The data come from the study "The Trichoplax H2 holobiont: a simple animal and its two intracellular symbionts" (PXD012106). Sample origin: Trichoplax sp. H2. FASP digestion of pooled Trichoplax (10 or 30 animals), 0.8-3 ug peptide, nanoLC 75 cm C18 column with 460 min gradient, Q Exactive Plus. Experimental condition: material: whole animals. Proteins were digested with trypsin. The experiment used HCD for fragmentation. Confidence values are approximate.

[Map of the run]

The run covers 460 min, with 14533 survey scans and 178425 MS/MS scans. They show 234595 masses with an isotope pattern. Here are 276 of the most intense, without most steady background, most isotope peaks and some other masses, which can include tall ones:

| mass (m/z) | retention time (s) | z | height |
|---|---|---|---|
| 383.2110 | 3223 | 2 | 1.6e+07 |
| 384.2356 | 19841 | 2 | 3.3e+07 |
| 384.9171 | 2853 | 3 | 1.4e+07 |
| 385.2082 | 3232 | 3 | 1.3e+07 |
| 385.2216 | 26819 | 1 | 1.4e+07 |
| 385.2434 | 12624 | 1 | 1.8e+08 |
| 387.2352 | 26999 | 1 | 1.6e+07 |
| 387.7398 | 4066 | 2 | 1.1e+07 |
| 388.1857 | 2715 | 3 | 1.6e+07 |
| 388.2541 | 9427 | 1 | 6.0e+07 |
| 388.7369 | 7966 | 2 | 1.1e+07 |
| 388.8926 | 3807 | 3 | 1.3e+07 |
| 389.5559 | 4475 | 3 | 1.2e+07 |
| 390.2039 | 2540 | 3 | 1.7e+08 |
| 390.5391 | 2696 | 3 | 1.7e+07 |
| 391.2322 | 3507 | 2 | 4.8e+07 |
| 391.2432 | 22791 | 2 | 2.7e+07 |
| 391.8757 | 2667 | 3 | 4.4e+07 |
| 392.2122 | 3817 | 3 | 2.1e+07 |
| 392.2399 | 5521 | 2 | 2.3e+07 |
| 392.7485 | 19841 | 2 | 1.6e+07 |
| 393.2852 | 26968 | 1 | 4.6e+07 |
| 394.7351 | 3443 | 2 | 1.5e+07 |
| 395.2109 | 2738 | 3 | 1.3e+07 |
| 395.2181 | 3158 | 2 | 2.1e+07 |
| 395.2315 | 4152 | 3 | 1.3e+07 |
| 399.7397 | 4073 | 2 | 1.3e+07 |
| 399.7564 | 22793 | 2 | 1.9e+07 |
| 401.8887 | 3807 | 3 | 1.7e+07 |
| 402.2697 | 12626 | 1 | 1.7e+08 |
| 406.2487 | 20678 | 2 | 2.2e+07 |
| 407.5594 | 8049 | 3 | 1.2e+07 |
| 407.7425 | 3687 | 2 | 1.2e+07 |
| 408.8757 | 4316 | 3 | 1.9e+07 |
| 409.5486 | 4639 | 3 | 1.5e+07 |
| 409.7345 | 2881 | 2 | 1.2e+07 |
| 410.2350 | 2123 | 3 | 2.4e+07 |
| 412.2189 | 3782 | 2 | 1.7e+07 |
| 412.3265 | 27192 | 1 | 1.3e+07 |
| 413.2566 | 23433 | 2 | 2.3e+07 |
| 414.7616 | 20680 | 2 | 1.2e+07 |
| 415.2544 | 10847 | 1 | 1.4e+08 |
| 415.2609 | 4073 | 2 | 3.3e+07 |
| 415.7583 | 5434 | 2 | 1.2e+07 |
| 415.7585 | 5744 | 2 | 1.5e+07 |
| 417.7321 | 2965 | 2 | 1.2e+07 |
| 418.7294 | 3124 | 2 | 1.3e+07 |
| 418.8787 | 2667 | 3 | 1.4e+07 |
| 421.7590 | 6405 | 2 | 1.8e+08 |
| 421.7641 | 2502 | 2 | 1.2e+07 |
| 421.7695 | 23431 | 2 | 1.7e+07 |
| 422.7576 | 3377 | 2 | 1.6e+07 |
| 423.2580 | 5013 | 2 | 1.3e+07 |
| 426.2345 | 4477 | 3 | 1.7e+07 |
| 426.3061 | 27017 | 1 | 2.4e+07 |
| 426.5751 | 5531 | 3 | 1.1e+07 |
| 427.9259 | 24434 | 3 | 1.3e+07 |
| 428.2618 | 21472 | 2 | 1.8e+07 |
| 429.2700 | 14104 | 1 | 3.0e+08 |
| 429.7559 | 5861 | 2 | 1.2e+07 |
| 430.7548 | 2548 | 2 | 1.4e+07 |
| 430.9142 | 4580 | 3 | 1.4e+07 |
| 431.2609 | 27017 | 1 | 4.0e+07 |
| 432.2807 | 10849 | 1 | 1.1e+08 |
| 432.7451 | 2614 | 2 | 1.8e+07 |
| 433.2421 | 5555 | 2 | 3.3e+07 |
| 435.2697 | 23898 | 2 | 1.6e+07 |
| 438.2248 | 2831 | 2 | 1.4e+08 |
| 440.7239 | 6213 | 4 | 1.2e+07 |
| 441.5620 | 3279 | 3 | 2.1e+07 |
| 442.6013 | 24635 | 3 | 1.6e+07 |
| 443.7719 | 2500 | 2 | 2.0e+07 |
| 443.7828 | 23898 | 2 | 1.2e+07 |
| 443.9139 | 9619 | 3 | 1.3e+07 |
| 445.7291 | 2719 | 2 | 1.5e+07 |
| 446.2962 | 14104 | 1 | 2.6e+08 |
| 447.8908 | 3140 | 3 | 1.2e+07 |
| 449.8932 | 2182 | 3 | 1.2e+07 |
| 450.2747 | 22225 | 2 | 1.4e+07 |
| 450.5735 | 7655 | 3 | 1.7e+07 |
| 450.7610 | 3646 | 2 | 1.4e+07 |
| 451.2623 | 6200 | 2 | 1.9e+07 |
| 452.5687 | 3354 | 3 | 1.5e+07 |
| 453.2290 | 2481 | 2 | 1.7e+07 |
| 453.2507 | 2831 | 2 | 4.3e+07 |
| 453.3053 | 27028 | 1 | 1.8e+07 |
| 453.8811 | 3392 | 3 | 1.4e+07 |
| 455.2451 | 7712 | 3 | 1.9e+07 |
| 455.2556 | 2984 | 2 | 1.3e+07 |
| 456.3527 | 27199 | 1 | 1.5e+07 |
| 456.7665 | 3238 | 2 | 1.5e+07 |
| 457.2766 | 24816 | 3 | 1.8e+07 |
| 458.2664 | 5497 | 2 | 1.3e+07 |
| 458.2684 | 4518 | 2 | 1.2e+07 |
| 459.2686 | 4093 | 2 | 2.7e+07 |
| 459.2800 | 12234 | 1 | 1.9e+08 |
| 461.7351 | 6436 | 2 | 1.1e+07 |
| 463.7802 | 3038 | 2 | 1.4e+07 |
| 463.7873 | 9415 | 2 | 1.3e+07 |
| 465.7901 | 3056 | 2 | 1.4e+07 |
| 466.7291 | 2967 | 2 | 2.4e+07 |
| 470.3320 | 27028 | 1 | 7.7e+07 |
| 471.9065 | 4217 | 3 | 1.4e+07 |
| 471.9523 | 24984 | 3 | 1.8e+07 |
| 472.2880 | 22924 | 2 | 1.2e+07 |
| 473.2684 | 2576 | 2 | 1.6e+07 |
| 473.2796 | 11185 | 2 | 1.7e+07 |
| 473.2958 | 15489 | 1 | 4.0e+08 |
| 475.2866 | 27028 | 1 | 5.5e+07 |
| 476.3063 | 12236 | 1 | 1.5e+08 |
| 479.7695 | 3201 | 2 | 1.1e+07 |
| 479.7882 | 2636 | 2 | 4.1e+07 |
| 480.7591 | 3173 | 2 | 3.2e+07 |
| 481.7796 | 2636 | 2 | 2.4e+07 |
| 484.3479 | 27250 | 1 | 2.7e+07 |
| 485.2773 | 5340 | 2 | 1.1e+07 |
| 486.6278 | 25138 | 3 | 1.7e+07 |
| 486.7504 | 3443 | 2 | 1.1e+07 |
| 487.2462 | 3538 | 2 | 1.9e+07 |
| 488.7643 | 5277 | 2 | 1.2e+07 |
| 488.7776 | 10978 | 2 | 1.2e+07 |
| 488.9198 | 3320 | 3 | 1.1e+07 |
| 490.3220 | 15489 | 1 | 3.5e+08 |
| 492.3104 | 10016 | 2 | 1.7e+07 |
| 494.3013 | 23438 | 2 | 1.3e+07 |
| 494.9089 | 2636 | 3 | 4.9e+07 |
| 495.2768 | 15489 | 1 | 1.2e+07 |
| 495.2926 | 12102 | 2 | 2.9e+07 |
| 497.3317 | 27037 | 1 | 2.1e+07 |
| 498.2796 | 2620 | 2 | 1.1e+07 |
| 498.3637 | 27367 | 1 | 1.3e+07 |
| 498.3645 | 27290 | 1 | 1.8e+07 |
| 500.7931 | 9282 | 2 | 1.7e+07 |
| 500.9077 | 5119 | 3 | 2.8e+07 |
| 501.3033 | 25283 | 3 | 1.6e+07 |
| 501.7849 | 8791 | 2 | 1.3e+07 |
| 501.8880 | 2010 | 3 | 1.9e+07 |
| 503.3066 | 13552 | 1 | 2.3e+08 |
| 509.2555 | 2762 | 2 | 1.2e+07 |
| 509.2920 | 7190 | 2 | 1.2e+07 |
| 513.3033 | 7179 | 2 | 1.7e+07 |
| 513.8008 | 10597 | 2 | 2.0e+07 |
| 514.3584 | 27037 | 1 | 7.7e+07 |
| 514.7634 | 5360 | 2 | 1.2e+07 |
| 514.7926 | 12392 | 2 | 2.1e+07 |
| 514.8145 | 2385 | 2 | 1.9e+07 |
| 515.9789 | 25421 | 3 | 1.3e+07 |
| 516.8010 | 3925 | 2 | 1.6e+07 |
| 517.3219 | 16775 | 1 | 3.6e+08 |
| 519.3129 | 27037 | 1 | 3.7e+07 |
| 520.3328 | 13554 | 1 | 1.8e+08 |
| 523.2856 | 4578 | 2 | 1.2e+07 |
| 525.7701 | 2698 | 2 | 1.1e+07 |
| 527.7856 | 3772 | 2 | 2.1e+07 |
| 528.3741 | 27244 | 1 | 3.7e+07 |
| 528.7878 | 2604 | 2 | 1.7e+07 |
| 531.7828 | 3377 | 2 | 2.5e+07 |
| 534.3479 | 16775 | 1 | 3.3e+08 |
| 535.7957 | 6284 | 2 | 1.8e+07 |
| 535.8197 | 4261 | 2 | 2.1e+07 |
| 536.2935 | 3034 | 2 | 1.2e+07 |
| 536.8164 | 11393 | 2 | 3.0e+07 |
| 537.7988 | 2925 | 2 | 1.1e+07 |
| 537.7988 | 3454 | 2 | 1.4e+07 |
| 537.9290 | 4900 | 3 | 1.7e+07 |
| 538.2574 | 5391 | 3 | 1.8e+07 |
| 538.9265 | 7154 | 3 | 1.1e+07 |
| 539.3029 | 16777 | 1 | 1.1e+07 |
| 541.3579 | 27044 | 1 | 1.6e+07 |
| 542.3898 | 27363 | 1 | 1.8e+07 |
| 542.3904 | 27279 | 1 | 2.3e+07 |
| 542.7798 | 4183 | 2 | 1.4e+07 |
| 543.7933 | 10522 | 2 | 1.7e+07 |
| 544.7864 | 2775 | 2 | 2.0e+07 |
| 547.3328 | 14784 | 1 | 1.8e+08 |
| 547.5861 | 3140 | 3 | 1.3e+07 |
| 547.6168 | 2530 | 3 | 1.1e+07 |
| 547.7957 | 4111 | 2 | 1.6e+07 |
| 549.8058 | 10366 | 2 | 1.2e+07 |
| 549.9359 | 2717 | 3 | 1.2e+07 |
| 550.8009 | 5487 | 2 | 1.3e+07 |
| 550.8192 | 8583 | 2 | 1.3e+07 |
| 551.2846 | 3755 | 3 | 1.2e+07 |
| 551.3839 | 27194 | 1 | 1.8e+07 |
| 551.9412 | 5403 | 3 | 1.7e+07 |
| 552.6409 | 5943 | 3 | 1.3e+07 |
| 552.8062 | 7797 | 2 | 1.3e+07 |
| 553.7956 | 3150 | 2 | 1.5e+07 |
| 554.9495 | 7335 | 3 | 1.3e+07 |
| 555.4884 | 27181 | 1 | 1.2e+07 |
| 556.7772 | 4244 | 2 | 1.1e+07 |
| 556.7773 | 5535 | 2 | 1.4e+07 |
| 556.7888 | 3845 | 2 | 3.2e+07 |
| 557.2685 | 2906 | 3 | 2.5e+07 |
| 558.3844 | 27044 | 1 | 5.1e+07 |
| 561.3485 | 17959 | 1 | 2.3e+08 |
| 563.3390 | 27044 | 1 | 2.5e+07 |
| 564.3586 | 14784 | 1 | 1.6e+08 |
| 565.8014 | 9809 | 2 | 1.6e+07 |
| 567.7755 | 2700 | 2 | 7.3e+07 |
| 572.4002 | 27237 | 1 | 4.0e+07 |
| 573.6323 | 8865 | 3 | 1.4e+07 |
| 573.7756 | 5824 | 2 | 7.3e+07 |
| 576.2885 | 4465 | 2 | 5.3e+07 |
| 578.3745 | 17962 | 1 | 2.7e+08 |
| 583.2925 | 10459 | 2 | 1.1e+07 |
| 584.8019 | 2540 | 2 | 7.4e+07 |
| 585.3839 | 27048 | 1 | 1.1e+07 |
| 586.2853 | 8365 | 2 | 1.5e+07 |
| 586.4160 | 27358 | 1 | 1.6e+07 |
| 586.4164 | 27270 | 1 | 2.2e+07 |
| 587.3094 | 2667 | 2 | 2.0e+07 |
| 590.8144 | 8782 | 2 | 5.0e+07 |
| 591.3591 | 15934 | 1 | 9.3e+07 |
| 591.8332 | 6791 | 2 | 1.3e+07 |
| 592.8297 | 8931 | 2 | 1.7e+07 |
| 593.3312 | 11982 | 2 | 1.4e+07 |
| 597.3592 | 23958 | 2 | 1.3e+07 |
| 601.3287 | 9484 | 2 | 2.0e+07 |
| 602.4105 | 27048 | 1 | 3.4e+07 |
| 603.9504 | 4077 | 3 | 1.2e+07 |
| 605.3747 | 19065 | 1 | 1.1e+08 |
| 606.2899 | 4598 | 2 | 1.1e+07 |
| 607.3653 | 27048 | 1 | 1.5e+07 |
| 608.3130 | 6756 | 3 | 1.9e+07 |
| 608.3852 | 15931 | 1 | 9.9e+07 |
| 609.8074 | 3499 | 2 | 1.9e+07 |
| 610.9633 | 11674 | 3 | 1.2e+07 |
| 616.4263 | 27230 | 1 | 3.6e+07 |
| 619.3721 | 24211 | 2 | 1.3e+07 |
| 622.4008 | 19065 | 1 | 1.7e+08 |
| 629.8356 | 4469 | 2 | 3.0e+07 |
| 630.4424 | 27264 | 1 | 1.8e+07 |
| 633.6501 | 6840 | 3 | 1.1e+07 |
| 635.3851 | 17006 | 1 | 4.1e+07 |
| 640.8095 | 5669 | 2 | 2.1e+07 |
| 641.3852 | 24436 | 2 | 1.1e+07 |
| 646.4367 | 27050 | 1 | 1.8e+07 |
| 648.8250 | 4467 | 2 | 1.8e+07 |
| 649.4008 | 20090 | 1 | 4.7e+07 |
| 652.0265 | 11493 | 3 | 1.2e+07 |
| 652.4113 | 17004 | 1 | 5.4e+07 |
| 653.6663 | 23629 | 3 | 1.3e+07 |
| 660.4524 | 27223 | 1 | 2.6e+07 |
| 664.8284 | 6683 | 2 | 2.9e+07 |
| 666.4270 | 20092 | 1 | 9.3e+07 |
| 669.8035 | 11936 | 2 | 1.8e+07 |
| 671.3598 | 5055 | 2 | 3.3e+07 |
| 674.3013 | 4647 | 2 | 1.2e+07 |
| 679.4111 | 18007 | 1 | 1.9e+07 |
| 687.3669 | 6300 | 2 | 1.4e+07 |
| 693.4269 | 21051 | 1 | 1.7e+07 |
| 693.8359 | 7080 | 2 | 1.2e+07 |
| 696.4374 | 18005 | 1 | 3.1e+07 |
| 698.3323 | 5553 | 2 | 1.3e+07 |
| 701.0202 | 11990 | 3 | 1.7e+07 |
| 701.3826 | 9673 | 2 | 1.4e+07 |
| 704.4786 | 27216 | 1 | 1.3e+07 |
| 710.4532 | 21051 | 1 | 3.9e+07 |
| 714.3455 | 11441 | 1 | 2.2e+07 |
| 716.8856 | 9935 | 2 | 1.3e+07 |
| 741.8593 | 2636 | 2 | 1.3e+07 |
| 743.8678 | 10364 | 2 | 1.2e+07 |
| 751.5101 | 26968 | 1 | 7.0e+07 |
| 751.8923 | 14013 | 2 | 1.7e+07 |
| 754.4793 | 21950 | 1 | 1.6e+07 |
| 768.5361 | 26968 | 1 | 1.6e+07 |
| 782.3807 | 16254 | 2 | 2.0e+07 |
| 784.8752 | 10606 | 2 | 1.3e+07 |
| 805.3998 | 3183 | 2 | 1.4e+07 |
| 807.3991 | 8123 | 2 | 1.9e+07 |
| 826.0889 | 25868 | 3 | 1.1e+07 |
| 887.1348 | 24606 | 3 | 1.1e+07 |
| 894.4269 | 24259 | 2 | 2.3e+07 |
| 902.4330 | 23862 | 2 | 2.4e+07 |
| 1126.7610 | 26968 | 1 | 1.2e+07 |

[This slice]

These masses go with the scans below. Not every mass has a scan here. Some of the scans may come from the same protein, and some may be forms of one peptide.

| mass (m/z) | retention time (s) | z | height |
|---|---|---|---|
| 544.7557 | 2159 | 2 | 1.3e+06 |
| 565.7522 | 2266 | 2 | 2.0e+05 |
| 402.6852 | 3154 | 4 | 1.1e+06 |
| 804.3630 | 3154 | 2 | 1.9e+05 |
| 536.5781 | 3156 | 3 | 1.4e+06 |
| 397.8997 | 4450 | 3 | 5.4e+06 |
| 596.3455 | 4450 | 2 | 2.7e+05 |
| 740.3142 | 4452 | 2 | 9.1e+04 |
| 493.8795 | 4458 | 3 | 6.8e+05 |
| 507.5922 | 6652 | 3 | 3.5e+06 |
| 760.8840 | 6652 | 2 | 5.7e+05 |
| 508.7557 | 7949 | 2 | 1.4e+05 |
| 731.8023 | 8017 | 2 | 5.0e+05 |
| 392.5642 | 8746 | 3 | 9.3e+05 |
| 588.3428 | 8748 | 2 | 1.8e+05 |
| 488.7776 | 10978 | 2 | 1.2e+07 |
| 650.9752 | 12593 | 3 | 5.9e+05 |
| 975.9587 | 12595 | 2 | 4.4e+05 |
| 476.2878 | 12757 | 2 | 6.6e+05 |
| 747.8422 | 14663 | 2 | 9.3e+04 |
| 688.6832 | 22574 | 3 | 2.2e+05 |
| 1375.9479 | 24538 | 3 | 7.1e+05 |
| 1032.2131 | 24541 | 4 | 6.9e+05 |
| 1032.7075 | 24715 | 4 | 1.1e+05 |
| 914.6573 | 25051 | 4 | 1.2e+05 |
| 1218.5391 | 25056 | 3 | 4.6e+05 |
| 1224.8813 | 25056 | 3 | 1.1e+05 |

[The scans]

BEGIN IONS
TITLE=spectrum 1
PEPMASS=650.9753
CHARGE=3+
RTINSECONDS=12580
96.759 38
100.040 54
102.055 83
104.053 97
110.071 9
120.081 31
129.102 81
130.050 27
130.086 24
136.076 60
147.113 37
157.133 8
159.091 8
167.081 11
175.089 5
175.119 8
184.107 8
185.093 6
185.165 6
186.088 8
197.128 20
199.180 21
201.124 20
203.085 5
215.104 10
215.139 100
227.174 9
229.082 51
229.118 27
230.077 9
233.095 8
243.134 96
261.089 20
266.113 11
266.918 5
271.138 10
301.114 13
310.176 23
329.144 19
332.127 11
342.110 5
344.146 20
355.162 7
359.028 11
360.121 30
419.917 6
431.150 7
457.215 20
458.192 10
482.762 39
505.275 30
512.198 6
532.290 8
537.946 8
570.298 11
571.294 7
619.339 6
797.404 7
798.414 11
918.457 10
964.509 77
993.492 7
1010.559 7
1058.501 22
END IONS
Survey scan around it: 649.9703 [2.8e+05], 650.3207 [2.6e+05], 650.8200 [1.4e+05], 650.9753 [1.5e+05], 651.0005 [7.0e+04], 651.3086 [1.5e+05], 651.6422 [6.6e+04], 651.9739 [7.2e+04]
First choice: [+42.0106]-GEMANDVEVPTFKGEGTK
Confidence in the match: 90%
Source protein: SCP2 domain-containing protein (TRIADDRAFT_59382, B3S4X5, Trichoplax adhaerens)
Annotation:
* 147.113 = y1 +K
* 619.339 = y6
* 310.176 = y6++
* 964.509 = y9 +PTF
* 482.762 = y9++
* 532.290 = y10++ +V
* 100.040 = b1 +[+42.0106]-G
* 229.082 = b2 +E
* 360.121 = b3 +M
* 129.102 = y1-H2O
* 130.086 = y1-NH3
* 342.110 = b3-H2O
* 332.127 = a3
* 301.114 = AND internal
* 329.144 = NDV internal
* 344.146 = DVE internal
* 102.055 = E immonium
* 104.053 = M immonium
* 120.081 = F immonium

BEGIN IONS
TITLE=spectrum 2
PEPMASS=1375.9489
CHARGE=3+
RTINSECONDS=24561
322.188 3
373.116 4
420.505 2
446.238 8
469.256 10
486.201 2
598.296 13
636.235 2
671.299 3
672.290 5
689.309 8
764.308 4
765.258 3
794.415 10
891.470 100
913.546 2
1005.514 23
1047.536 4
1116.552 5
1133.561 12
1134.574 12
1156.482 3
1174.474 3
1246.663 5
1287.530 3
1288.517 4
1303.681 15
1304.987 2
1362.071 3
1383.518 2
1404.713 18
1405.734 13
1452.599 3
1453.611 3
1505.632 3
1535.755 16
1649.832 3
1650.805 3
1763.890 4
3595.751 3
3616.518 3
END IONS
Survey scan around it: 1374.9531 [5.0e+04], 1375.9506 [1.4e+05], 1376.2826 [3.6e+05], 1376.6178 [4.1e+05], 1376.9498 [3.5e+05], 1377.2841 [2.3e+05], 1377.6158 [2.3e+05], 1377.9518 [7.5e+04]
First choice: QTDKSEPC[+57.0215]DLMFFGSDDNFENIMTGLQNPPVEFFR
Confidence in the match: 90%
Source protein: SCP2 domain-containing protein (TRIADDRAFT_59382, B3S4X5, Trichoplax adhaerens)
Annotation:
* 322.188 = y2 +FR
* 469.256 = y3 +F
* 598.296 = y4 +E
* 794.415 = y6 +PV
* 891.470 = y7 +P
* 446.238 = y7++
* 1005.514 = y8 +N
* 1133.561 = y9 +Q
* 1246.663 = y10 +L
* 1303.681 = y11 +G
* 1404.713 = y12 +T
* 1535.755 = y13 +M
* 689.309 = b6
* 1452.599 = b12
* 1116.552 = y9-NH3
* 671.299 = b6-H2O
* 672.290 = b6-NH3
* 1156.482 = b10-H2O
* 1287.530 = b11-H2O
* 1288.517 = b11-NH3
* 373.116 = PC[+57.0215]D internal
* 486.201 = PC[+57.0215]DL internal
* 764.308 = PC[+57.0215]DLMF internal
* 1134.574 = y9 isotope
* 1453.611 = b12 isotope

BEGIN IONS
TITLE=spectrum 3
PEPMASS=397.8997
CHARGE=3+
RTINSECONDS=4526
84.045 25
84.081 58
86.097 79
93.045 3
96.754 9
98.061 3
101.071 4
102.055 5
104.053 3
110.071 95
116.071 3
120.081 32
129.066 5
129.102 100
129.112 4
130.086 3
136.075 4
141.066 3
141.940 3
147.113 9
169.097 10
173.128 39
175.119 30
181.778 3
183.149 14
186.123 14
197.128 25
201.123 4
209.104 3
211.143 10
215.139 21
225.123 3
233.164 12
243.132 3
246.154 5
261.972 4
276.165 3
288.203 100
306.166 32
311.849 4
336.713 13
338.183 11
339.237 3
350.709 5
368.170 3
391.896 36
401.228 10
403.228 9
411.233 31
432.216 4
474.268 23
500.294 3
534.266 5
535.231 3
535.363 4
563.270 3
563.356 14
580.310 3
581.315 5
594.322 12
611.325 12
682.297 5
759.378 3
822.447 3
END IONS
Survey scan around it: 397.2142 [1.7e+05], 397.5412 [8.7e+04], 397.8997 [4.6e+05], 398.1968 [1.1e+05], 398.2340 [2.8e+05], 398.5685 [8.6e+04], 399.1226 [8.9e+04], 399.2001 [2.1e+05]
First choice: ELKPLHADIR
Confidence in the match: 99%
Source protein: SCP2 domain-containing protein (TRIADDRAFT_59382, B3S4X5, Trichoplax adhaerens)
Annotation:
* 175.119 = y1 +R
* 288.203 = y2 +I
* 403.228 = y3 +D
* 474.268 = y4 +A
* 611.325 = y5 +H
* 306.166 = y5++
* 411.233 = y7++ +PL
* 243.132 = b2 +EL
* 225.123 = b2-H2O
* 563.356 = b5-H2O
* 350.709 = b6-H2O++
* 102.055 = a1
* 215.139 = a2
* 391.896 = parent-H2O+++
* 183.149 = PL-CO internal
* 209.104 = HA internal
* 211.143 = PL internal
* 339.237 = LKP internal
* 534.266 = PLHAD internal
* 84.045 = E-H2O immonium
* 84.081 = K-NH3 immonium
* 86.097 = L/I immonium
* 110.071 = H immonium
* 129.112 = R immonium

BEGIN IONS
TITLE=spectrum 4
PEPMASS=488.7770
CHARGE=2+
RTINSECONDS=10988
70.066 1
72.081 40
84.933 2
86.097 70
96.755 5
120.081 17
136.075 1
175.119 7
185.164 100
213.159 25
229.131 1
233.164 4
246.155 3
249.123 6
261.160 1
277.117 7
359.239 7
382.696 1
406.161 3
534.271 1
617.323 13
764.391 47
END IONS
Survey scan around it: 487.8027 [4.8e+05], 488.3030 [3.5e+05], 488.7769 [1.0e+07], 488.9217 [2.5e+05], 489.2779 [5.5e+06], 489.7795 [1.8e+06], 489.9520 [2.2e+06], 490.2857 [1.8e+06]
First choice: VIFEELAR
Confidence in the match: 99%
Source protein: SCP2 domain-containing protein (TRIADDRAFT_59382, B3S4X5, Trichoplax adhaerens)
Annotation:
* 175.119 = y1 +R
* 246.155 = y2 +A
* 359.239 = y3 +L
* 617.323 = y5 +EE
* 764.391 = y6 +F
* 382.696 = y6++
* 213.159 = b2 +VI
* 229.131 = y2-NH3
* 185.164 = a2
* 233.164 = IF-CO internal
* 249.123 = FE-CO internal
* 261.160 = IF internal
* 277.117 = FE internal
* 406.161 = FEE internal
* 72.081 = V immonium
* 86.097 = L/I immonium
* 120.081 = F immonium

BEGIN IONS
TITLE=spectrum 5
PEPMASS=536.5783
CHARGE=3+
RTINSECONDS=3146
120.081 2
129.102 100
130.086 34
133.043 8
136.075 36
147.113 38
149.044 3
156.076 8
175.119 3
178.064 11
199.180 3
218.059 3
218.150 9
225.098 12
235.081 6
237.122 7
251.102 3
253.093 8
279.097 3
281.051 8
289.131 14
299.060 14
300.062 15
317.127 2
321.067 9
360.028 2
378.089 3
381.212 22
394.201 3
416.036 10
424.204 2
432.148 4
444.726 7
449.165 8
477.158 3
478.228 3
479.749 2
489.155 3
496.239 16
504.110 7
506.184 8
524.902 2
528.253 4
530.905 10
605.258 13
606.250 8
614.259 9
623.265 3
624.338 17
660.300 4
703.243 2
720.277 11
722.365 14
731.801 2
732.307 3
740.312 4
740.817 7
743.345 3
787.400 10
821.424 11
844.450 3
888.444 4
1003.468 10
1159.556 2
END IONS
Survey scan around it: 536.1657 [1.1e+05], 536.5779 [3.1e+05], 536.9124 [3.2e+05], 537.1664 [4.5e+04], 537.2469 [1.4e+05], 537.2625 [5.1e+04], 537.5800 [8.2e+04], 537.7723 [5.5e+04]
First choice: KC[+57.0215]C[+57.0215]GVDTYKDYAK
Confidence in the match: 99%
Source protein: Tetraspanin (TRIADDRAFT_52140, B3RLV9, Trichoplax adhaerens)
Annotation:
* 147.113 = y1 +K
* 218.150 = y2 +A
* 381.212 = y3 +Y
* 496.239 = y4 +D
* 624.338 = y5 +K
* 787.400 = y6 +Y
* 394.201 = y6++
* 888.444 = y7 +T
* 444.726 = y7++
* 1003.468 = y8 +D
* 1159.556 = y10 +GV
* 660.300 = y11++ +C[+57.0215]
* 740.312 = y12++ +C[+57.0215]
* 289.131 = b2 +KC[+57.0215]
* 449.165 = b3 +C[+57.0215]
* 506.184 = b4 +G
* 605.258 = b5 +V
* 720.277 = b6 +D
* 614.259 = b10++
* 129.102 = y1-H2O
* 130.086 = y1-NH3
* 478.228 = y4-H2O
* 731.801 = y12-NH3++
* 489.155 = b4-NH3
* 703.243 = b6-NH3
* 530.905 = parent-NH3+++
* 218.059 = C[+57.0215]G internal
* 251.102 = DY-CO internal
* 279.097 = DY internal
* 317.127 = C[+57.0215]GV internal
* 321.067 = C[+57.0215]C[+57.0215] internal
* 378.089 = C[+57.0215]C[+57.0215]G internal
* 477.158 = C[+57.0215]C[+57.0215]GV internal
* 133.043 = C(cam) immonium
* 136.075 = Y immonium
* 732.307 = y12-NH3++ isotope
* 740.817 = y12++ isotope

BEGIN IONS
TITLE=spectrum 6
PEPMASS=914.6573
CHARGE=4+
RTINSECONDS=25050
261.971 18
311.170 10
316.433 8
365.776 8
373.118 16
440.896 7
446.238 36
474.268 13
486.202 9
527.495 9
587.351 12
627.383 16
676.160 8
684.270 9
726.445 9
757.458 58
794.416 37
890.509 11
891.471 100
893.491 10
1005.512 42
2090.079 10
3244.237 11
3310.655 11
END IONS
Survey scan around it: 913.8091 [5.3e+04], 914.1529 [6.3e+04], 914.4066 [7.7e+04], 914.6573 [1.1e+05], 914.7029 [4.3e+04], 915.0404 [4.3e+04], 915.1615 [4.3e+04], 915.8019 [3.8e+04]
First choice: SEPC[+57.0215]DLMFFGSDDNFENIMTGLQNPPVEFFR at M+2
Confidence in the match: 55%
Source protein: SCP2 domain-containing protein (TRIADDRAFT_59382, B3S4X5, Trichoplax adhaerens), if the peptide is right
Annotation:
* 794.416 = y6
* 891.471 = y7 +P
* 446.238 = y7++
* 1005.512 = y8 +N
* 684.270 = b6-H2O
* 373.118 = PC[+57.0215]D internal
* 486.202 = PC[+57.0215]DL internal

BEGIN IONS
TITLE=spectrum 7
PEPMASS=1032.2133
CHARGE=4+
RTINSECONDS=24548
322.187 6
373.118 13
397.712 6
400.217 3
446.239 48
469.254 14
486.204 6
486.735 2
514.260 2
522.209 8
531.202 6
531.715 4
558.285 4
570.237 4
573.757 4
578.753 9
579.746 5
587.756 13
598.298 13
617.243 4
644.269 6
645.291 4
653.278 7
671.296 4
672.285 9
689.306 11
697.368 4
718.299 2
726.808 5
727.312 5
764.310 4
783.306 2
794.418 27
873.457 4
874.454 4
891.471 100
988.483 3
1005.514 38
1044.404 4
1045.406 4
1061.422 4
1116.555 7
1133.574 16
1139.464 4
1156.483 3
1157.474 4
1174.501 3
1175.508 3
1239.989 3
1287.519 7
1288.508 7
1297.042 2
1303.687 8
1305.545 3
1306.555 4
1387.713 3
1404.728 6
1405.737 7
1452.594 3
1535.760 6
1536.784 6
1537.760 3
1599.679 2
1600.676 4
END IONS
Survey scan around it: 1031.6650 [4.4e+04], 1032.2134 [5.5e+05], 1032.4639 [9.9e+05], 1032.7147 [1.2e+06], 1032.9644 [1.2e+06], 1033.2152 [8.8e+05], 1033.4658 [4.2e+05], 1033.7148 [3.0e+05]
The same neutral mass as scan 2, at another charge and at about the same time. The peaks in common include that scan's y6, y7, y7++, y8, y9, y11, y12 and y13.
First choice: QTDKSEPC[+57.0215]DLMFFGSDDNFENIMTGLQNPPVEFFR
Confidence in the match: 99%
Source protein: SCP2 domain-containing protein (TRIADDRAFT_59382, B3S4X5, Trichoplax adhaerens)
Annotation:
* 322.187 = y2 +FR
* 469.254 = y3 +F
* 598.298 = y4 +E
* 697.368 = y5 +V
* 794.418 = y6 +P
* 397.712 = y6++
* 891.471 = y7 +P
* 446.239 = y7++
* 1005.514 = y8 +N
* 1133.574 = y9 +Q
* 1303.687 = y11 +GL
* 1404.728 = y12 +T
* 1535.760 = y13 +M
* 689.306 = b6
* 1061.422 = b9 +PC[+57.0215]D
* 1174.501 = b10 +L
* 587.756 = b10++
* 1305.545 = b11 +M
* 653.278 = b11++
* 726.808 = b12++ +F
* 1599.679 = b13 +F
* 873.457 = y7-H2O
* 874.454 = y7-NH3
* 988.483 = y8-NH3
* 1116.555 = y9-NH3
* 558.285 = y9-H2O++
* 1387.713 = y12-NH3
* 671.296 = b6-H2O
* 672.285 = b6-NH3
* 522.209 = b9-H2O++
* 1156.483 = b10-H2O
* 1157.474 = b10-NH3
* 578.753 = b10-H2O++
* 1287.519 = b11-H2O
* 1288.508 = b11-NH3
* 644.269 = b11-H2O++
* 718.299 = b12-NH3++
* 373.118 = PC[+57.0215]D internal
* 400.217 = TGLQ internal
* 486.204 = PC[+57.0215]DL internal
* 617.243 = PC[+57.0215]DLM internal
* 764.310 = PC[+57.0215]DLMF internal
* 727.312 = b12++ isotope
* 1175.508 = b10 isotope
* 1306.555 = b11 isotope
* 1405.737 = y12 isotope

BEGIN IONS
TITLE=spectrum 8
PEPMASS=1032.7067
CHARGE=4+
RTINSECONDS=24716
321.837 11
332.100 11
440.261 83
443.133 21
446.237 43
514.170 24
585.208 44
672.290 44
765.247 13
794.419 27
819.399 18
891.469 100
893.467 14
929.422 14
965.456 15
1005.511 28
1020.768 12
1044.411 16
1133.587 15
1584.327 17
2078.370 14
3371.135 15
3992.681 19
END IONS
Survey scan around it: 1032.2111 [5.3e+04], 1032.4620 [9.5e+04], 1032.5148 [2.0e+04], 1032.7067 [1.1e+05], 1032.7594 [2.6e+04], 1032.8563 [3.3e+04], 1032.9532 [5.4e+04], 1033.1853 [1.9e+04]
First choice: QTDKSEPC[+57.0215]DLMFFGSDDNFEN[+0.9840]IMTGLQNPPVEFFR at M+1
Confidence in the match: 40%
Alternative assignments: QTDKSEPC[+57.0215]DLMFFGSDDN[+0.9840]FENIMTGLQNPPVEFFR at M+1 [10%]; QTDKSEPC[+57.0215]DLMFFGSDDNFENIMTGLQNPPVEFFR at M+2 [5%]
A deamidated peptide is hard to tell from a heavier isotope of the unmodified one.
Source protein: SCP2 domain-containing protein (TRIADDRAFT_59382, B3S4X5, Trichoplax adhaerens), if the peptide is right
Annotation for the first candidate:
* 794.419 = y6
* 891.469 = y7 +P
* 446.237 = y7++
* 1005.511 = y8 +N
* 1133.587 = y9 +Q
* 1044.411 = b18++
* 672.290 = b6-NH3

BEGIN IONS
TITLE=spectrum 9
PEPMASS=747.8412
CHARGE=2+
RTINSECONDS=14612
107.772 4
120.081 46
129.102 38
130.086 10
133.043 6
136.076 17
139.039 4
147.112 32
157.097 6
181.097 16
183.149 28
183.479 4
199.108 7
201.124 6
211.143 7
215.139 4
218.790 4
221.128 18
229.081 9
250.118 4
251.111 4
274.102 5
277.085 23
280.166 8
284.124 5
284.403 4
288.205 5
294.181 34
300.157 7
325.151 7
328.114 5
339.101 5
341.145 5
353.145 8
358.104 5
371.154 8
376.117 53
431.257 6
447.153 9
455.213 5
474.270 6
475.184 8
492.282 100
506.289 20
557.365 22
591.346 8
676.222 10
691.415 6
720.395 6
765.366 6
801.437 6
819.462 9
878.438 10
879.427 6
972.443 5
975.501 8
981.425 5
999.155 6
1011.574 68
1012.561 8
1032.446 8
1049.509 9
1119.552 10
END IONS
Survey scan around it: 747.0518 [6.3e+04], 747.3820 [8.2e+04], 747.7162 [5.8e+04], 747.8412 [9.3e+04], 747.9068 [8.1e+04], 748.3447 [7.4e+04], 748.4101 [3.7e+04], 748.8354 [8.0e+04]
First choice: [+42.0106]-GEM[+15.9949]ANDVEVPTFK
Confidence in the match: 99%
Source protein: SCP2 domain-containing protein (TRIADDRAFT_59382, B3S4X5, Trichoplax adhaerens)
Annotation:
* 147.112 = y1 +K
* 294.181 = y2 +F
* 492.282 = y4 +PT
* 591.346 = y5 +V
* 720.395 = y6 +E
* 819.462 = y7 +V
* 1119.552 = y10 +AND
* 229.081 = b2 +[+42.0106]-GE
* 376.117 = b3 +M[+15.9949]
* 447.153 = b4 +A
* 676.222 = b6 +ND
* 129.102 = y1-H2O
* 130.086 = y1-NH3
* 474.270 = y4-H2O
* 801.437 = y7-H2O
* 358.104 = b3-H2O
* 181.097 = PT-H2O internal
* 199.108 = PT internal
* 277.085 = EM[+15.9949] internal
* 120.081 = F immonium

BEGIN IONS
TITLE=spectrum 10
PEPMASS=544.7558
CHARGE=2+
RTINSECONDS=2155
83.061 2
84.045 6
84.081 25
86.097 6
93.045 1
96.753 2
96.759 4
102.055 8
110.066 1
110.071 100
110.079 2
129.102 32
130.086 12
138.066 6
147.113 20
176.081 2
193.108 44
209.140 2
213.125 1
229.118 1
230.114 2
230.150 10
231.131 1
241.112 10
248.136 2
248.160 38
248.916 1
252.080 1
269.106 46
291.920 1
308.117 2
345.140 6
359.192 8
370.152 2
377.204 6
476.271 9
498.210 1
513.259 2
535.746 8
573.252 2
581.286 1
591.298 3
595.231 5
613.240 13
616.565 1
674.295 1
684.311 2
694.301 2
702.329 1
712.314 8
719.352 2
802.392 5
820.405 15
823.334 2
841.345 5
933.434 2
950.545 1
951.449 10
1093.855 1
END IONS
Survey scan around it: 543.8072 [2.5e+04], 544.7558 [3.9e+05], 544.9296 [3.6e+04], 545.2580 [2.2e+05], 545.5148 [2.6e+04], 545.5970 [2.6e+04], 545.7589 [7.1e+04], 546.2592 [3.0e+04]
First choice: HMTQDVETK
Confidence in the match: 99%
Source protein: Tetraspanin (TRIADDRAFT_52140, B3RLV9, Trichoplax adhaerens)
Annotation:
* 147.113 = y1 +K
* 248.160 = y2 +T
* 377.204 = y3 +E
* 476.271 = y4 +V
* 591.298 = y5 +D
* 719.352 = y6 +Q
* 820.405 = y7 +T
* 951.449 = y8 +M
* 269.106 = b2 +HM
* 370.152 = b3 +T
* 498.210 = b4 +Q
* 613.240 = b5 +D
* 712.314 = b6 +V
* 841.345 = b7 +E
* 129.102 = y1-H2O
* 130.086 = y1-NH3
* 230.150 = y2-H2O
* 231.131 = y2-NH3
* 359.192 = y3-H2O
* 702.329 = y6-NH3
* 802.392 = y7-H2O
* 933.434 = y8-H2O
* 595.231 = b5-H2O
* 694.301 = b6-H2O
* 823.334 = b7-H2O
* 241.112 = a2
* 684.311 = a6
* 535.746 = parent-H2O++
* 229.118 = VE internal
* 230.114 = TQ internal
* 345.140 = TQD internal
* 84.045 = E-H2O immonium
* 84.081 = K-NH3 immonium
* 102.055 = E immonium
* 110.071 = H immonium

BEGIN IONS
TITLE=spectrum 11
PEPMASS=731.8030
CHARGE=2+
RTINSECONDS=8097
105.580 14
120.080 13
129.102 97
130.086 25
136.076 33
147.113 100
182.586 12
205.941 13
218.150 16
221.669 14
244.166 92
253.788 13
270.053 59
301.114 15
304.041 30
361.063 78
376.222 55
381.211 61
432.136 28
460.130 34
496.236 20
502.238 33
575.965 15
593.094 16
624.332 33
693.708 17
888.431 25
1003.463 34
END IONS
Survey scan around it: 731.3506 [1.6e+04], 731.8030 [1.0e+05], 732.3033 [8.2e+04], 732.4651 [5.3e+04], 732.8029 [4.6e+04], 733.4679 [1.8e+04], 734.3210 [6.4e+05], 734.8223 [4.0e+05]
Compared with scan 5, this peptide measures about 145.12 Da lighter. Shared peaks include that scan's y1, y2, y3, y4, y5, y7 and y8. Moved by the same mass: scan 5's b3 to 304.041 (b2 here), b4 to 361.063 (b3 here), b5 to 460.130 (b4 here).
First choice: C[+39.9949]C[+57.0215]GVDTYKDYAK
Confidence in the match: 90%
Source protein: Tetraspanin (TRIADDRAFT_52140, B3RLV9, Trichoplax adhaerens)
Annotation:
* 147.113 = y1 +K
* 218.150 = y2 +A
* 381.211 = y3 +Y
* 496.236 = y4 +D
* 624.332 = y5 +K
* 888.431 = y7 +TY
* 1003.463 = y8 +D
* 502.238 = y8++
* 304.041 = b2 +C[+39.9949]C[+57.0215]
* 361.063 = b3 +G
* 460.130 = b4 +V
* 129.102 = y1-H2O
* 130.086 = y1-NH3
* 432.136 = a4
* 136.076 = Y immonium

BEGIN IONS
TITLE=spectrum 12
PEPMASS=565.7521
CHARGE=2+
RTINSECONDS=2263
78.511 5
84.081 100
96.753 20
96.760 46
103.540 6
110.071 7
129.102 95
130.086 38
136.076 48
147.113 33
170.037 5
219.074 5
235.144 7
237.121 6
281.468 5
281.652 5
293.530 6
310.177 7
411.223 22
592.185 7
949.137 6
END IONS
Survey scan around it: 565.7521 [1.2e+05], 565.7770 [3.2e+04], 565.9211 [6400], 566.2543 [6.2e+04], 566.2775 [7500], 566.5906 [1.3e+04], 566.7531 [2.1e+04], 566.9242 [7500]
Against scan 5, this peptide measures about 477.22 Da lighter. Recurring here: that scan's y1. Moved by the same mass: that scan's y6 to 310.177 (y2 here), y7 to 411.223 (y3 here).
First choice: KC[+57.0215]C[+57.0215]GVDTYK
Confidence in the match: 90%
Source protein: Tetraspanin (TRIADDRAFT_52140, B3RLV9, Trichoplax adhaerens)
Annotation:
* 147.113 = y1 +K
* 310.177 = y2 +Y
* 411.223 = y3 +T
* 129.102 = y1-H2O
* 130.086 = y1-NH3
* 84.081 = K-NH3 immonium
* 136.076 = Y immonium

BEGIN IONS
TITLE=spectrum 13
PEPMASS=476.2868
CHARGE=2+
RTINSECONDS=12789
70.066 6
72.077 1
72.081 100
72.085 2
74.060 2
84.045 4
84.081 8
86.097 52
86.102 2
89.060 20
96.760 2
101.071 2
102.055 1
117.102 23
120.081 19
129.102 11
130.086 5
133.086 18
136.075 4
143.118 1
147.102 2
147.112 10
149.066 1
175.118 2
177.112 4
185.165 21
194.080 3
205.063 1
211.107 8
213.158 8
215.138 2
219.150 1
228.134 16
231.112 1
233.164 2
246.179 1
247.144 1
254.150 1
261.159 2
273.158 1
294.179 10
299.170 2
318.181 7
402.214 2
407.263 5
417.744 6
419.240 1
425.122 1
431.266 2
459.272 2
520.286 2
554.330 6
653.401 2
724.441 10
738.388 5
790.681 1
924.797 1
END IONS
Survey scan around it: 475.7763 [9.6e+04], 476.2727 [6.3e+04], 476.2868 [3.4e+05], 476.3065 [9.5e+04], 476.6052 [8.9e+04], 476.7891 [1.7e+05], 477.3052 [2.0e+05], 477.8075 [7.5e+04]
First choice: VQAVFLFK
Confidence in the match: 99%
Source protein: SCP2 domain-containing protein (TRIADDRAFT_59382, B3S4X5, Trichoplax adhaerens)
Annotation:
* 147.112 = y1 +K
* 294.179 = y2 +F
* 407.263 = y3 +L
* 554.330 = y4 +F
* 653.401 = y5 +V
* 724.441 = y6 +A
* 228.134 = b2 +VQ
* 299.170 = b3 +A
* 129.102 = y1-H2O
* 130.086 = y1-NH3
* 211.107 = b2-NH3
* 219.150 = VF-CO internal
* 233.164 = FL-CO internal
* 247.144 = VF internal
* 261.159 = FL internal
* 318.181 = AVF internal
* 431.266 = AVFL internal
* 72.081 = V immonium
* 84.045 = Q-NH3 immonium
* 84.081 = K-NH3 immonium
* 86.097 = L/I immonium
* 101.071 = Q immonium
* 120.081 = F immonium

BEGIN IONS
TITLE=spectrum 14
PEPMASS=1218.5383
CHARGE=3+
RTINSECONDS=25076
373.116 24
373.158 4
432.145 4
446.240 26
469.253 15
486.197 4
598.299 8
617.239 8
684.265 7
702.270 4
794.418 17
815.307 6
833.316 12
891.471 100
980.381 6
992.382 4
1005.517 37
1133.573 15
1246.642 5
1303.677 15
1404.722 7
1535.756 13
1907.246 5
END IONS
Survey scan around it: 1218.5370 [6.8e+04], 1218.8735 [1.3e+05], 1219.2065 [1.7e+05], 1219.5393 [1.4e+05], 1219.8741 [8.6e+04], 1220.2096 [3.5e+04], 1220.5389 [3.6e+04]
Against scan 7, this peptide measures about 472.23 Da lighter. Shared peaks include scan 7's y6, y7, y7++, y8, y9, y11, y12 and y13. Moved by the same mass: that scan's b10 to 702.270 (b6 here), b11 to 833.316 (b7 here).
First choice: SEPC[+57.0215]DLMFFGSDDNFENIMTGLQNPPVEFFR
Confidence in the match: 90%
Source protein: SCP2 domain-containing protein (TRIADDRAFT_59382, B3S4X5, Trichoplax adhaerens)
Annotation:
* 469.253 = y3 +FFR
* 598.299 = y4 +E
* 794.418 = y6 +PV
* 891.471 = y7 +P
* 446.240 = y7++
* 1005.517 = y8 +N
* 1133.573 = y9 +Q
* 1246.642 = y10 +L
* 1303.677 = y11 +G
* 1404.722 = y12 +T
* 1535.756 = y13 +M
* 702.270 = b6
* 833.316 = b7 +M
* 980.381 = b8 +F
* 684.265 = b6-H2O
* 815.307 = b7-H2O
* 373.116 = PC[+57.0215]D internal
* 486.197 = PC[+57.0215]DL internal
* 617.239 = PC[+57.0215]DLM internal

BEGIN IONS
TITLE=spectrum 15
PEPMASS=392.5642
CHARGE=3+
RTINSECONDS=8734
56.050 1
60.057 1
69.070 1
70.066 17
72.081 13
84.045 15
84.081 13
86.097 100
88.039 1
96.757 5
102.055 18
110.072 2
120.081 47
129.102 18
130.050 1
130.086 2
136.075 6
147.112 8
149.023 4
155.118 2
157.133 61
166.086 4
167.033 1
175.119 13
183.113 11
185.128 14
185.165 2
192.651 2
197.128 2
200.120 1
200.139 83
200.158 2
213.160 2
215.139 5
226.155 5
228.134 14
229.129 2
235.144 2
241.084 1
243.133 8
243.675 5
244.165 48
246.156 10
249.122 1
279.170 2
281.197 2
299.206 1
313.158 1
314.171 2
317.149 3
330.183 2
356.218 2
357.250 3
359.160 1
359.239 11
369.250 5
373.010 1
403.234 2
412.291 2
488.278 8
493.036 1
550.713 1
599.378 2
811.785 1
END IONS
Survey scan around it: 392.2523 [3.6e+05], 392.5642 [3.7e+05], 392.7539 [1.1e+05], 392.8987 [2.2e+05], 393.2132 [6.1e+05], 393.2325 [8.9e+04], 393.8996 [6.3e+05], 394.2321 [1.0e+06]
Relative to scan 4, this peptide measures about 199.13 Da heavier. Shared peaks include that scan's y1, y2 and y3. Moved by the same mass: scan 4's b2 to 412.291 (b4 here).
First choice: AKVIFEELAR
Confidence in the match: 99%
Source protein: SCP2 domain-containing protein (TRIADDRAFT_59382, B3S4X5, Trichoplax adhaerens)
Annotation:
* 175.119 = y1 +R
* 246.156 = y2 +A
* 359.239 = y3 +L
* 488.278 = y4 +E
* 200.139 = b2 +AK
* 299.206 = b3 +V
* 412.291 = b4 +I
* 229.129 = y2-NH3
* 183.113 = b2-NH3
* 281.197 = b3-H2O
* 157.133 = LA-CO internal
* 185.128 = LA internal
* 185.165 = VI-CO internal
* 213.160 = VI internal
* 215.139 = EL-CO internal
* 243.133 = EL internal
* 314.171 = ELA internal
* 72.081 = V immonium
* 84.045 = E-H2O immonium
* 84.081 = K-NH3 immonium
* 86.097 = L/I immonium
* 102.055 = E immonium
* 120.081 = F immonium

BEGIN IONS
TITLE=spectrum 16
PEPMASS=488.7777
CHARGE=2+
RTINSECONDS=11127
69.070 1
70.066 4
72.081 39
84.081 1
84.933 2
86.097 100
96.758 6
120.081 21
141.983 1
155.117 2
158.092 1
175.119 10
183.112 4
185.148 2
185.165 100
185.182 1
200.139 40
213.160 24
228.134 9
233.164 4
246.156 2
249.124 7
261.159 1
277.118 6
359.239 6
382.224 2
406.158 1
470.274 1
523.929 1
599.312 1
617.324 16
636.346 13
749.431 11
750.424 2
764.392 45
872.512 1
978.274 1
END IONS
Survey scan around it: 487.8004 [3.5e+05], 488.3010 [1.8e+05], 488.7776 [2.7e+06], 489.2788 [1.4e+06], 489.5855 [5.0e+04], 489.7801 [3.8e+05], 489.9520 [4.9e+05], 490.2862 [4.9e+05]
Same precursor as scan 4, but 2 min later. The peaks in common include scan 4's b2, y1, y2, y3, y5 and y6.
First choice: VIFEELAR
Confidence in the match: 99%
Source protein: SCP2 domain-containing protein (TRIADDRAFT_59382, B3S4X5, Trichoplax adhaerens)
Annotation:
* 175.119 = y1 +R
* 246.156 = y2 +A
* 359.239 = y3 +L
* 617.324 = y5 +EE
* 764.392 = y6 +F
* 213.160 = b2 +VI
* 158.092 = y1-NH3
* 470.274 = y4-H2O
* 599.312 = y5-H2O
* 185.165 = a2
* 233.164 = IF-CO internal
* 249.124 = FE-CO internal
* 261.159 = IF internal
* 277.118 = FE internal
* 406.158 = FEE internal
* 72.081 = V immonium
* 86.097 = L/I immonium
* 120.081 = F immonium

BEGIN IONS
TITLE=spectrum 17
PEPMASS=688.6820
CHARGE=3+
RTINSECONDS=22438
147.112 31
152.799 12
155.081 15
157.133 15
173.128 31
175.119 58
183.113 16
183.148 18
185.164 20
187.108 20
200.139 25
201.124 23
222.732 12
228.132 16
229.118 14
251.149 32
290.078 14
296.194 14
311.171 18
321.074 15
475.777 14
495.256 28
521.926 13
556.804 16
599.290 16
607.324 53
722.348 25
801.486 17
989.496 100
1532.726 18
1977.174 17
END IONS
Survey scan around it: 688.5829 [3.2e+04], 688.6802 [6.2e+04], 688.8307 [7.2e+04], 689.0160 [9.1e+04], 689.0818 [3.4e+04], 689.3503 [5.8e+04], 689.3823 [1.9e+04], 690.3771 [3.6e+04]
First choice: none found

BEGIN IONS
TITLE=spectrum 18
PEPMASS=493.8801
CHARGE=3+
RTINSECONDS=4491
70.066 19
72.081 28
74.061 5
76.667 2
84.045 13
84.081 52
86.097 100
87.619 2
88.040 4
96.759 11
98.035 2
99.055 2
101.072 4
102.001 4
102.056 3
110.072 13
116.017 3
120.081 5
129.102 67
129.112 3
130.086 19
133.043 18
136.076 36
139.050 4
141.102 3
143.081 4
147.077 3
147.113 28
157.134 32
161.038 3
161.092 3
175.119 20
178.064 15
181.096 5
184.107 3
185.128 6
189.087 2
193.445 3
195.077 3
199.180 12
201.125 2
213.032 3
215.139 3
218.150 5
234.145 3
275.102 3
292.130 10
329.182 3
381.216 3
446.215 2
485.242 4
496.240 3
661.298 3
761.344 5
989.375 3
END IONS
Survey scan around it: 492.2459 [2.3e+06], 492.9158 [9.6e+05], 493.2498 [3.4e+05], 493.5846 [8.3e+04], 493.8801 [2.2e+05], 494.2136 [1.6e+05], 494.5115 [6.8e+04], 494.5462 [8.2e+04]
Compared with scan 11, this peptide measures about 17.03 Da heavier. Recurring here: that scan's y1, y2, y3 and y4.
First choice: C[+57.0215]C[+57.0215]GVDTYKDYAK
Confidence in the match: 90%
Source protein: Tetraspanin (TRIADDRAFT_52140, B3RLV9, Trichoplax adhaerens)
Annotation:
* 147.113 = y1 +K
* 74.061 = y1++
* 218.150 = y2 +A
* 381.216 = y3 +Y
* 496.240 = y4 +D
* 129.102 = y1-H2O
* 130.086 = y1-NH3
* 201.125 = y2-NH3
* 133.043 = a1
* 72.081 = V immonium
* 84.081 = K-NH3 immonium
* 88.040 = D immonium
* 136.076 = Y immonium

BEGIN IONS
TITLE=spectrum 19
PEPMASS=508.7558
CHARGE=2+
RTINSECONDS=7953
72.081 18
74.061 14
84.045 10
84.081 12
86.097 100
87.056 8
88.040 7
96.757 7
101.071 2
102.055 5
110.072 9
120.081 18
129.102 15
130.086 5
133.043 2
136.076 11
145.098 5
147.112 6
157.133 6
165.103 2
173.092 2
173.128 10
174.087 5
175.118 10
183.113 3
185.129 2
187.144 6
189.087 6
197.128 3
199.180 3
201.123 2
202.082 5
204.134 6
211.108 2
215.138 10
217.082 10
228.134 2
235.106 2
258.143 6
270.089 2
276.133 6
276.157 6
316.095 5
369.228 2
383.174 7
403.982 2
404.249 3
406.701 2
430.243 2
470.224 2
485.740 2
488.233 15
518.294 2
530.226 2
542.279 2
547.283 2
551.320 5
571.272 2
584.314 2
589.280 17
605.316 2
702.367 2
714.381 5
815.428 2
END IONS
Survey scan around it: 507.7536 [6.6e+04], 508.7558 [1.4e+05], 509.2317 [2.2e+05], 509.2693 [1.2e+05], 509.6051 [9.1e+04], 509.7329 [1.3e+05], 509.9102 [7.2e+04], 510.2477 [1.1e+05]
First choice: NSTYFSLGK
Confidence in the match: 99%
Source protein: Ribosomal L1 domain-containing protein 1 (TRIADDRAFT_53766, B3RQ39, Trichoplax adhaerens)
Annotation:
* 147.112 = y1 +K
* 204.134 = y2 +G
* 404.249 = y4 +SL
* 551.320 = y5 +F
* 714.381 = y6 +Y
* 815.428 = y7 +T
* 202.082 = b2 +NS
* 129.102 = y1-H2O
* 130.086 = y1-NH3
* 87.056 = a1
* 174.087 = a2
* 258.143 = SLG internal
* 74.061 = T immonium
* 84.081 = K-NH3 immonium
* 86.097 = L/I immonium
* 120.081 = F immonium
* 136.076 = Y immonium

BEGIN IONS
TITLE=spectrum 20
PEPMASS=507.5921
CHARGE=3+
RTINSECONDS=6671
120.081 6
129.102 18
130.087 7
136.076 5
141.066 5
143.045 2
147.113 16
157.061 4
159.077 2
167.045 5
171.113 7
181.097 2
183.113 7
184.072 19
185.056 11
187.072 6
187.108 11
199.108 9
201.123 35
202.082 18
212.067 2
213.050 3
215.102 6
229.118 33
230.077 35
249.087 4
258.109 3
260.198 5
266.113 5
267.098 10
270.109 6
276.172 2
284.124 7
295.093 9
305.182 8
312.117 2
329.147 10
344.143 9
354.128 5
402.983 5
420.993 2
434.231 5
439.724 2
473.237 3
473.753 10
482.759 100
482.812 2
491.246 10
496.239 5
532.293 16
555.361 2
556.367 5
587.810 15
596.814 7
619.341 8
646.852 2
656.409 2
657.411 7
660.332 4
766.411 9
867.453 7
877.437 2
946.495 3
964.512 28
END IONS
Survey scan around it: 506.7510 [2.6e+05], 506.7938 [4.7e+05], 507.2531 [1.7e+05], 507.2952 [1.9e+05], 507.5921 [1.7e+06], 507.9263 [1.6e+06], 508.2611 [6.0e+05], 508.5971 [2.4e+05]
Compared with scan 1, this peptide measures about 430.15 Da lighter. Recurring here: scan 1's y1, y6, y9, y9++ and y10++.
First choice: NDVEVPTFKGEGTK
Confidence in the match: 99%
Source protein: SCP2 domain-containing protein (TRIADDRAFT_59382, B3S4X5, Trichoplax adhaerens)
Annotation:
* 147.113 = y1 +K
* 305.182 = y3 +GT
* 491.246 = y5 +GE
* 619.341 = y6 +K
* 766.411 = y7 +F
* 867.453 = y8 +T
* 964.512 = y9 +P
* 482.759 = y9++
* 532.293 = y10++ +V
* 596.814 = y11++ +E
* 230.077 = b2 +ND
* 329.147 = b3 +V
* 129.102 = y1-H2O
* 130.087 = y1-NH3
* 473.237 = y5-H2O
* 946.495 = y9-H2O
* 473.753 = y9-H2O++
* 587.810 = y11-H2O++
* 212.067 = b2-H2O
* 213.050 = b2-NH3
* 312.117 = b3-NH3
* 202.082 = a2
* 141.066 = GT-H2O internal
* 159.077 = GT internal
* 171.113 = PT-CO internal
* 181.097 = PT-H2O internal
* 187.072 = GE internal
* 187.108 = DV-CO internal
* 199.108 = PT internal
* 201.123 = VE-CO internal
* 215.102 = DV internal
* 229.118 = VE internal
* 276.172 = FK internal
* 344.143 = DVE internal
* 660.332 = PTFKGE internal
* 120.081 = F immonium

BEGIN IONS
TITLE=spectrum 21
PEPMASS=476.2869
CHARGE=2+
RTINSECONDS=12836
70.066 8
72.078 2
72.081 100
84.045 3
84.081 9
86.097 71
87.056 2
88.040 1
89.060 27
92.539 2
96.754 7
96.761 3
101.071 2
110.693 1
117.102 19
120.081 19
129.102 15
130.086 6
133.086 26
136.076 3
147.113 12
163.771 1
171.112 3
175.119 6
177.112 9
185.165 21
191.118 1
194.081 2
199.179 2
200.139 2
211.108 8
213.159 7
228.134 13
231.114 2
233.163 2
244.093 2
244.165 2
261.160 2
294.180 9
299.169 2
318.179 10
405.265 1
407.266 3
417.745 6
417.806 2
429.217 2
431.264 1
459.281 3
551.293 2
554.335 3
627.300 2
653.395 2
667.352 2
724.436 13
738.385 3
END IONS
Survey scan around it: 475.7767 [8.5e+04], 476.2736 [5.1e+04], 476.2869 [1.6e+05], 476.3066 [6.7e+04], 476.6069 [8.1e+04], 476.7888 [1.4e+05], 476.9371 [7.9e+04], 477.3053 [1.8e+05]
The same precursor as scan 13. The peaks in common include scan 13's b2, b3, y1, y2, y3, y4, y5 and y6.
First choice: VQAVFLFK
Confidence in the match: 99%
Source protein: SCP2 domain-containing protein (TRIADDRAFT_59382, B3S4X5, Trichoplax adhaerens)
Annotation:
* 147.113 = y1 +K
* 294.180 = y2 +F
* 407.266 = y3 +L
* 554.335 = y4 +F
* 653.395 = y5 +V
* 724.436 = y6 +A
* 228.134 = b2 +VQ
* 299.169 = b3 +A
* 129.102 = y1-H2O
* 130.086 = y1-NH3
* 211.108 = b2-NH3
* 200.139 = a2
* 171.112 = AV internal
* 233.163 = FL-CO internal
* 261.160 = FL internal
* 318.179 = AVF internal
* 431.264 = AVFL internal
* 72.081 = V immonium
* 84.045 = Q-NH3 immonium
* 84.081 = K-NH3 immonium
* 86.097 = L/I immonium
* 101.071 = Q immonium
* 120.081 = F immonium

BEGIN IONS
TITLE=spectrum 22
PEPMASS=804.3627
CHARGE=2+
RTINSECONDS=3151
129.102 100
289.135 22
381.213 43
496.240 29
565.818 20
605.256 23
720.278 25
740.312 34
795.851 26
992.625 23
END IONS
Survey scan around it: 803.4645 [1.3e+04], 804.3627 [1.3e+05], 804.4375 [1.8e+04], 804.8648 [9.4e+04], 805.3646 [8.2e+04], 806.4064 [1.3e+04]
The same neutral mass as scan 5, at another charge and at about the same time. The peaks in common include scan 5's b2, b5, b6, y3, y4 and y12++.
First choice: KC[+57.0215]C[+57.0215]GVDTYKDYAK
Confidence in the match: 99%
Source protein: Tetraspanin (TRIADDRAFT_52140, B3RLV9, Trichoplax adhaerens)
Annotation:
* 381.213 = y3 +YAK
* 496.240 = y4 +D
* 740.312 = y12++
* 289.135 = b2 +KC[+57.0215]
* 605.256 = b5 +C[+57.0215]GV
* 720.278 = b6 +D
* 129.102 = y1-H2O
* 795.851 = parent-NH3++

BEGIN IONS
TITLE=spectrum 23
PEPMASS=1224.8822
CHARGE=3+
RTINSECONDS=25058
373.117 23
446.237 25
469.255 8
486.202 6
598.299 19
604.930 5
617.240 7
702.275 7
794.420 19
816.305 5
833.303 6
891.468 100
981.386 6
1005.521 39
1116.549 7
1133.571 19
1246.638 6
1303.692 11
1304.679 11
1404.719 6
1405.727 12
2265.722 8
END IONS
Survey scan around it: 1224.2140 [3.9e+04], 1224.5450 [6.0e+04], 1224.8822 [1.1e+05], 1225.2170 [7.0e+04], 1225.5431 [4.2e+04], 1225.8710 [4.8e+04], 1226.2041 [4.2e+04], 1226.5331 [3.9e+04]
First choice: SEPC[+57.0215]DLMFFGSDDNFENIM[+15.9949]TGLQNPPVEFFR at M+3
Confidence in the match: 70%
Alternative assignments: SEPC[+57.0215]DLM[+15.9949]FFGSDDNFENIMTGLQNPPVEFFR at M+3 [10%]
The fragments leave the site open.
Source protein: SCP2 domain-containing protein (TRIADDRAFT_59382, B3S4X5, Trichoplax adhaerens), if the peptide is right
Annotation for the first candidate:
* 469.255 = y3 +FFR
* 598.299 = y4 +E
* 794.420 = y6 +PV
* 891.468 = y7 +P
* 446.237 = y7++
* 1005.521 = y8 +N
* 1133.571 = y9 +Q
* 1246.638 = y10 +L
* 1303.692 = y11 +G
* 1404.719 = y12 +T
* 702.275 = b6
* 833.303 = b7 +M
* 1116.549 = y9-NH3
* 373.117 = PC[+57.0215]D internal
* 486.202 = PC[+57.0215]DL internal
* 617.240 = PC[+57.0215]DLM internal
* 1405.727 = y12 isotope

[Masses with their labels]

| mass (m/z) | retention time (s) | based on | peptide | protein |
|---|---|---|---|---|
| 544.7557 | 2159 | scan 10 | HMTQDVETK | Tetraspanin (B3RLV9) |
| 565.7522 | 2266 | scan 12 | KC[+57.0215]C[+57.0215]GVDTYK | Tetraspanin (B3RLV9) |
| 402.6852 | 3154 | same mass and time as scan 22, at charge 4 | KC[+57.0215]C[+57.0215]GVDTYKDYAK | Tetraspanin (B3RLV9) |
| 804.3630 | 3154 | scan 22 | KC[+57.0215]C[+57.0215]GVDTYKDYAK | Tetraspanin (B3RLV9) |
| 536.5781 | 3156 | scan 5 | KC[+57.0215]C[+57.0215]GVDTYKDYAK | Tetraspanin (B3RLV9) |
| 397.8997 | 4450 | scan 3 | ELKPLHADIR | SCP2 domain-containing protein (B3S4X5) |
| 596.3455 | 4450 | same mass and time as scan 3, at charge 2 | ELKPLHADIR | SCP2 domain-containing protein (B3S4X5) |
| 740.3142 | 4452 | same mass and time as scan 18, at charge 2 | C[+57.0215]C[+57.0215]GVDTYKDYAK | Tetraspanin (B3RLV9) |
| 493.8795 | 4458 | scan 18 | C[+57.0215]C[+57.0215]GVDTYKDYAK | Tetraspanin (B3RLV9) |
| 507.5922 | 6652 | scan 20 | NDVEVPTFKGEGTK | SCP2 domain-containing protein (B3S4X5) |
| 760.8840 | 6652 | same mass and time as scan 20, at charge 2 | NDVEVPTFKGEGTK | SCP2 domain-containing protein (B3S4X5) |
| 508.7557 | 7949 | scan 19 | NSTYFSLGK | Ribosomal L1 domain-containing protein 1 (B3RQ39) |
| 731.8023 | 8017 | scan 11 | C[+39.9949]C[+57.0215]GVDTYKDYAK | Tetraspanin (B3RLV9) |
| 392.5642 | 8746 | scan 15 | AKVIFEELAR | SCP2 domain-containing protein (B3S4X5) |
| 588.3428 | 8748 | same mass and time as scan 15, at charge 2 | AKVIFEELAR | SCP2 domain-containing protein (B3S4X5) |
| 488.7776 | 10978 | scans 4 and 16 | VIFEELAR | SCP2 domain-containing protein (B3S4X5) |
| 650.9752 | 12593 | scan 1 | [+42.0106]-GEMANDVEVPTFKGEGTK | SCP2 domain-containing protein (B3S4X5) |
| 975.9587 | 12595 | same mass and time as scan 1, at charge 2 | [+42.0106]-GEMANDVEVPTFKGEGTK | SCP2 domain-containing protein (B3S4X5) |
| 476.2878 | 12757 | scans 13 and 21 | VQAVFLFK | SCP2 domain-containing protein (B3S4X5) |
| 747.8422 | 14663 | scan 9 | [+42.0106]-GEM[+15.9949]ANDVEVPTFK | SCP2 domain-containing protein (B3S4X5) |
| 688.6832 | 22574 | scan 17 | unassigned | - |
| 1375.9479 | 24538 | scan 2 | QTDKSEPC[+57.0215]DLMFFGSDDNFENIMTGLQNPPVEFFR | SCP2 domain-containing protein (B3S4X5) |
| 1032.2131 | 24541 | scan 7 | QTDKSEPC[+57.0215]DLMFFGSDDNFENIMTGLQNPPVEFFR | SCP2 domain-containing protein (B3S4X5) |
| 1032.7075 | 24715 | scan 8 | QTDKSEPC[+57.0215]DLMFFGSDDNFEN[+0.9840]IMTGLQNPPVEFFR at M+1 (only a guess) | SCP2 domain-containing protein (B3S4X5), if the peptide is right |
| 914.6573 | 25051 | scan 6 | SEPC[+57.0215]DLMFFGSDDNFENIMTGLQNPPVEFFR at M+2 (uncertain) | SCP2 domain-containing protein (B3S4X5), if the peptide is right |
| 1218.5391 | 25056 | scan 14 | SEPC[+57.0215]DLMFFGSDDNFENIMTGLQNPPVEFFR | SCP2 domain-containing protein (B3S4X5) |
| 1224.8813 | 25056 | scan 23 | SEPC[+57.0215]DLMFFGSDDNFENIM[+15.9949]TGLQNPPVEFFR at M+3 (uncertain) | SCP2 domain-containing protein (B3S4X5), if the peptide is right |

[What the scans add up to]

- Scans 1, 2, 3, 4, 7, 9, 13, 14, 15, 16, 20 and 21: 9 peptides of SCP2 domain-containing protein (TRIADDRAFT_59382, B3S4X5, Trichoplax adhaerens). These scans cover residues 2-29, 42-49, 81-115 and 132-141 of its 144 residues. Scans 6, 8 and 23 may belong here too.
- Scans 5, 10, 11, 12, 18 and 22: 4 peptides of Tetraspanin (TRIADDRAFT_52140, B3RLV9, Trichoplax adhaerens). These scans cover residues 102-110 and 129-141 of its 255 residues.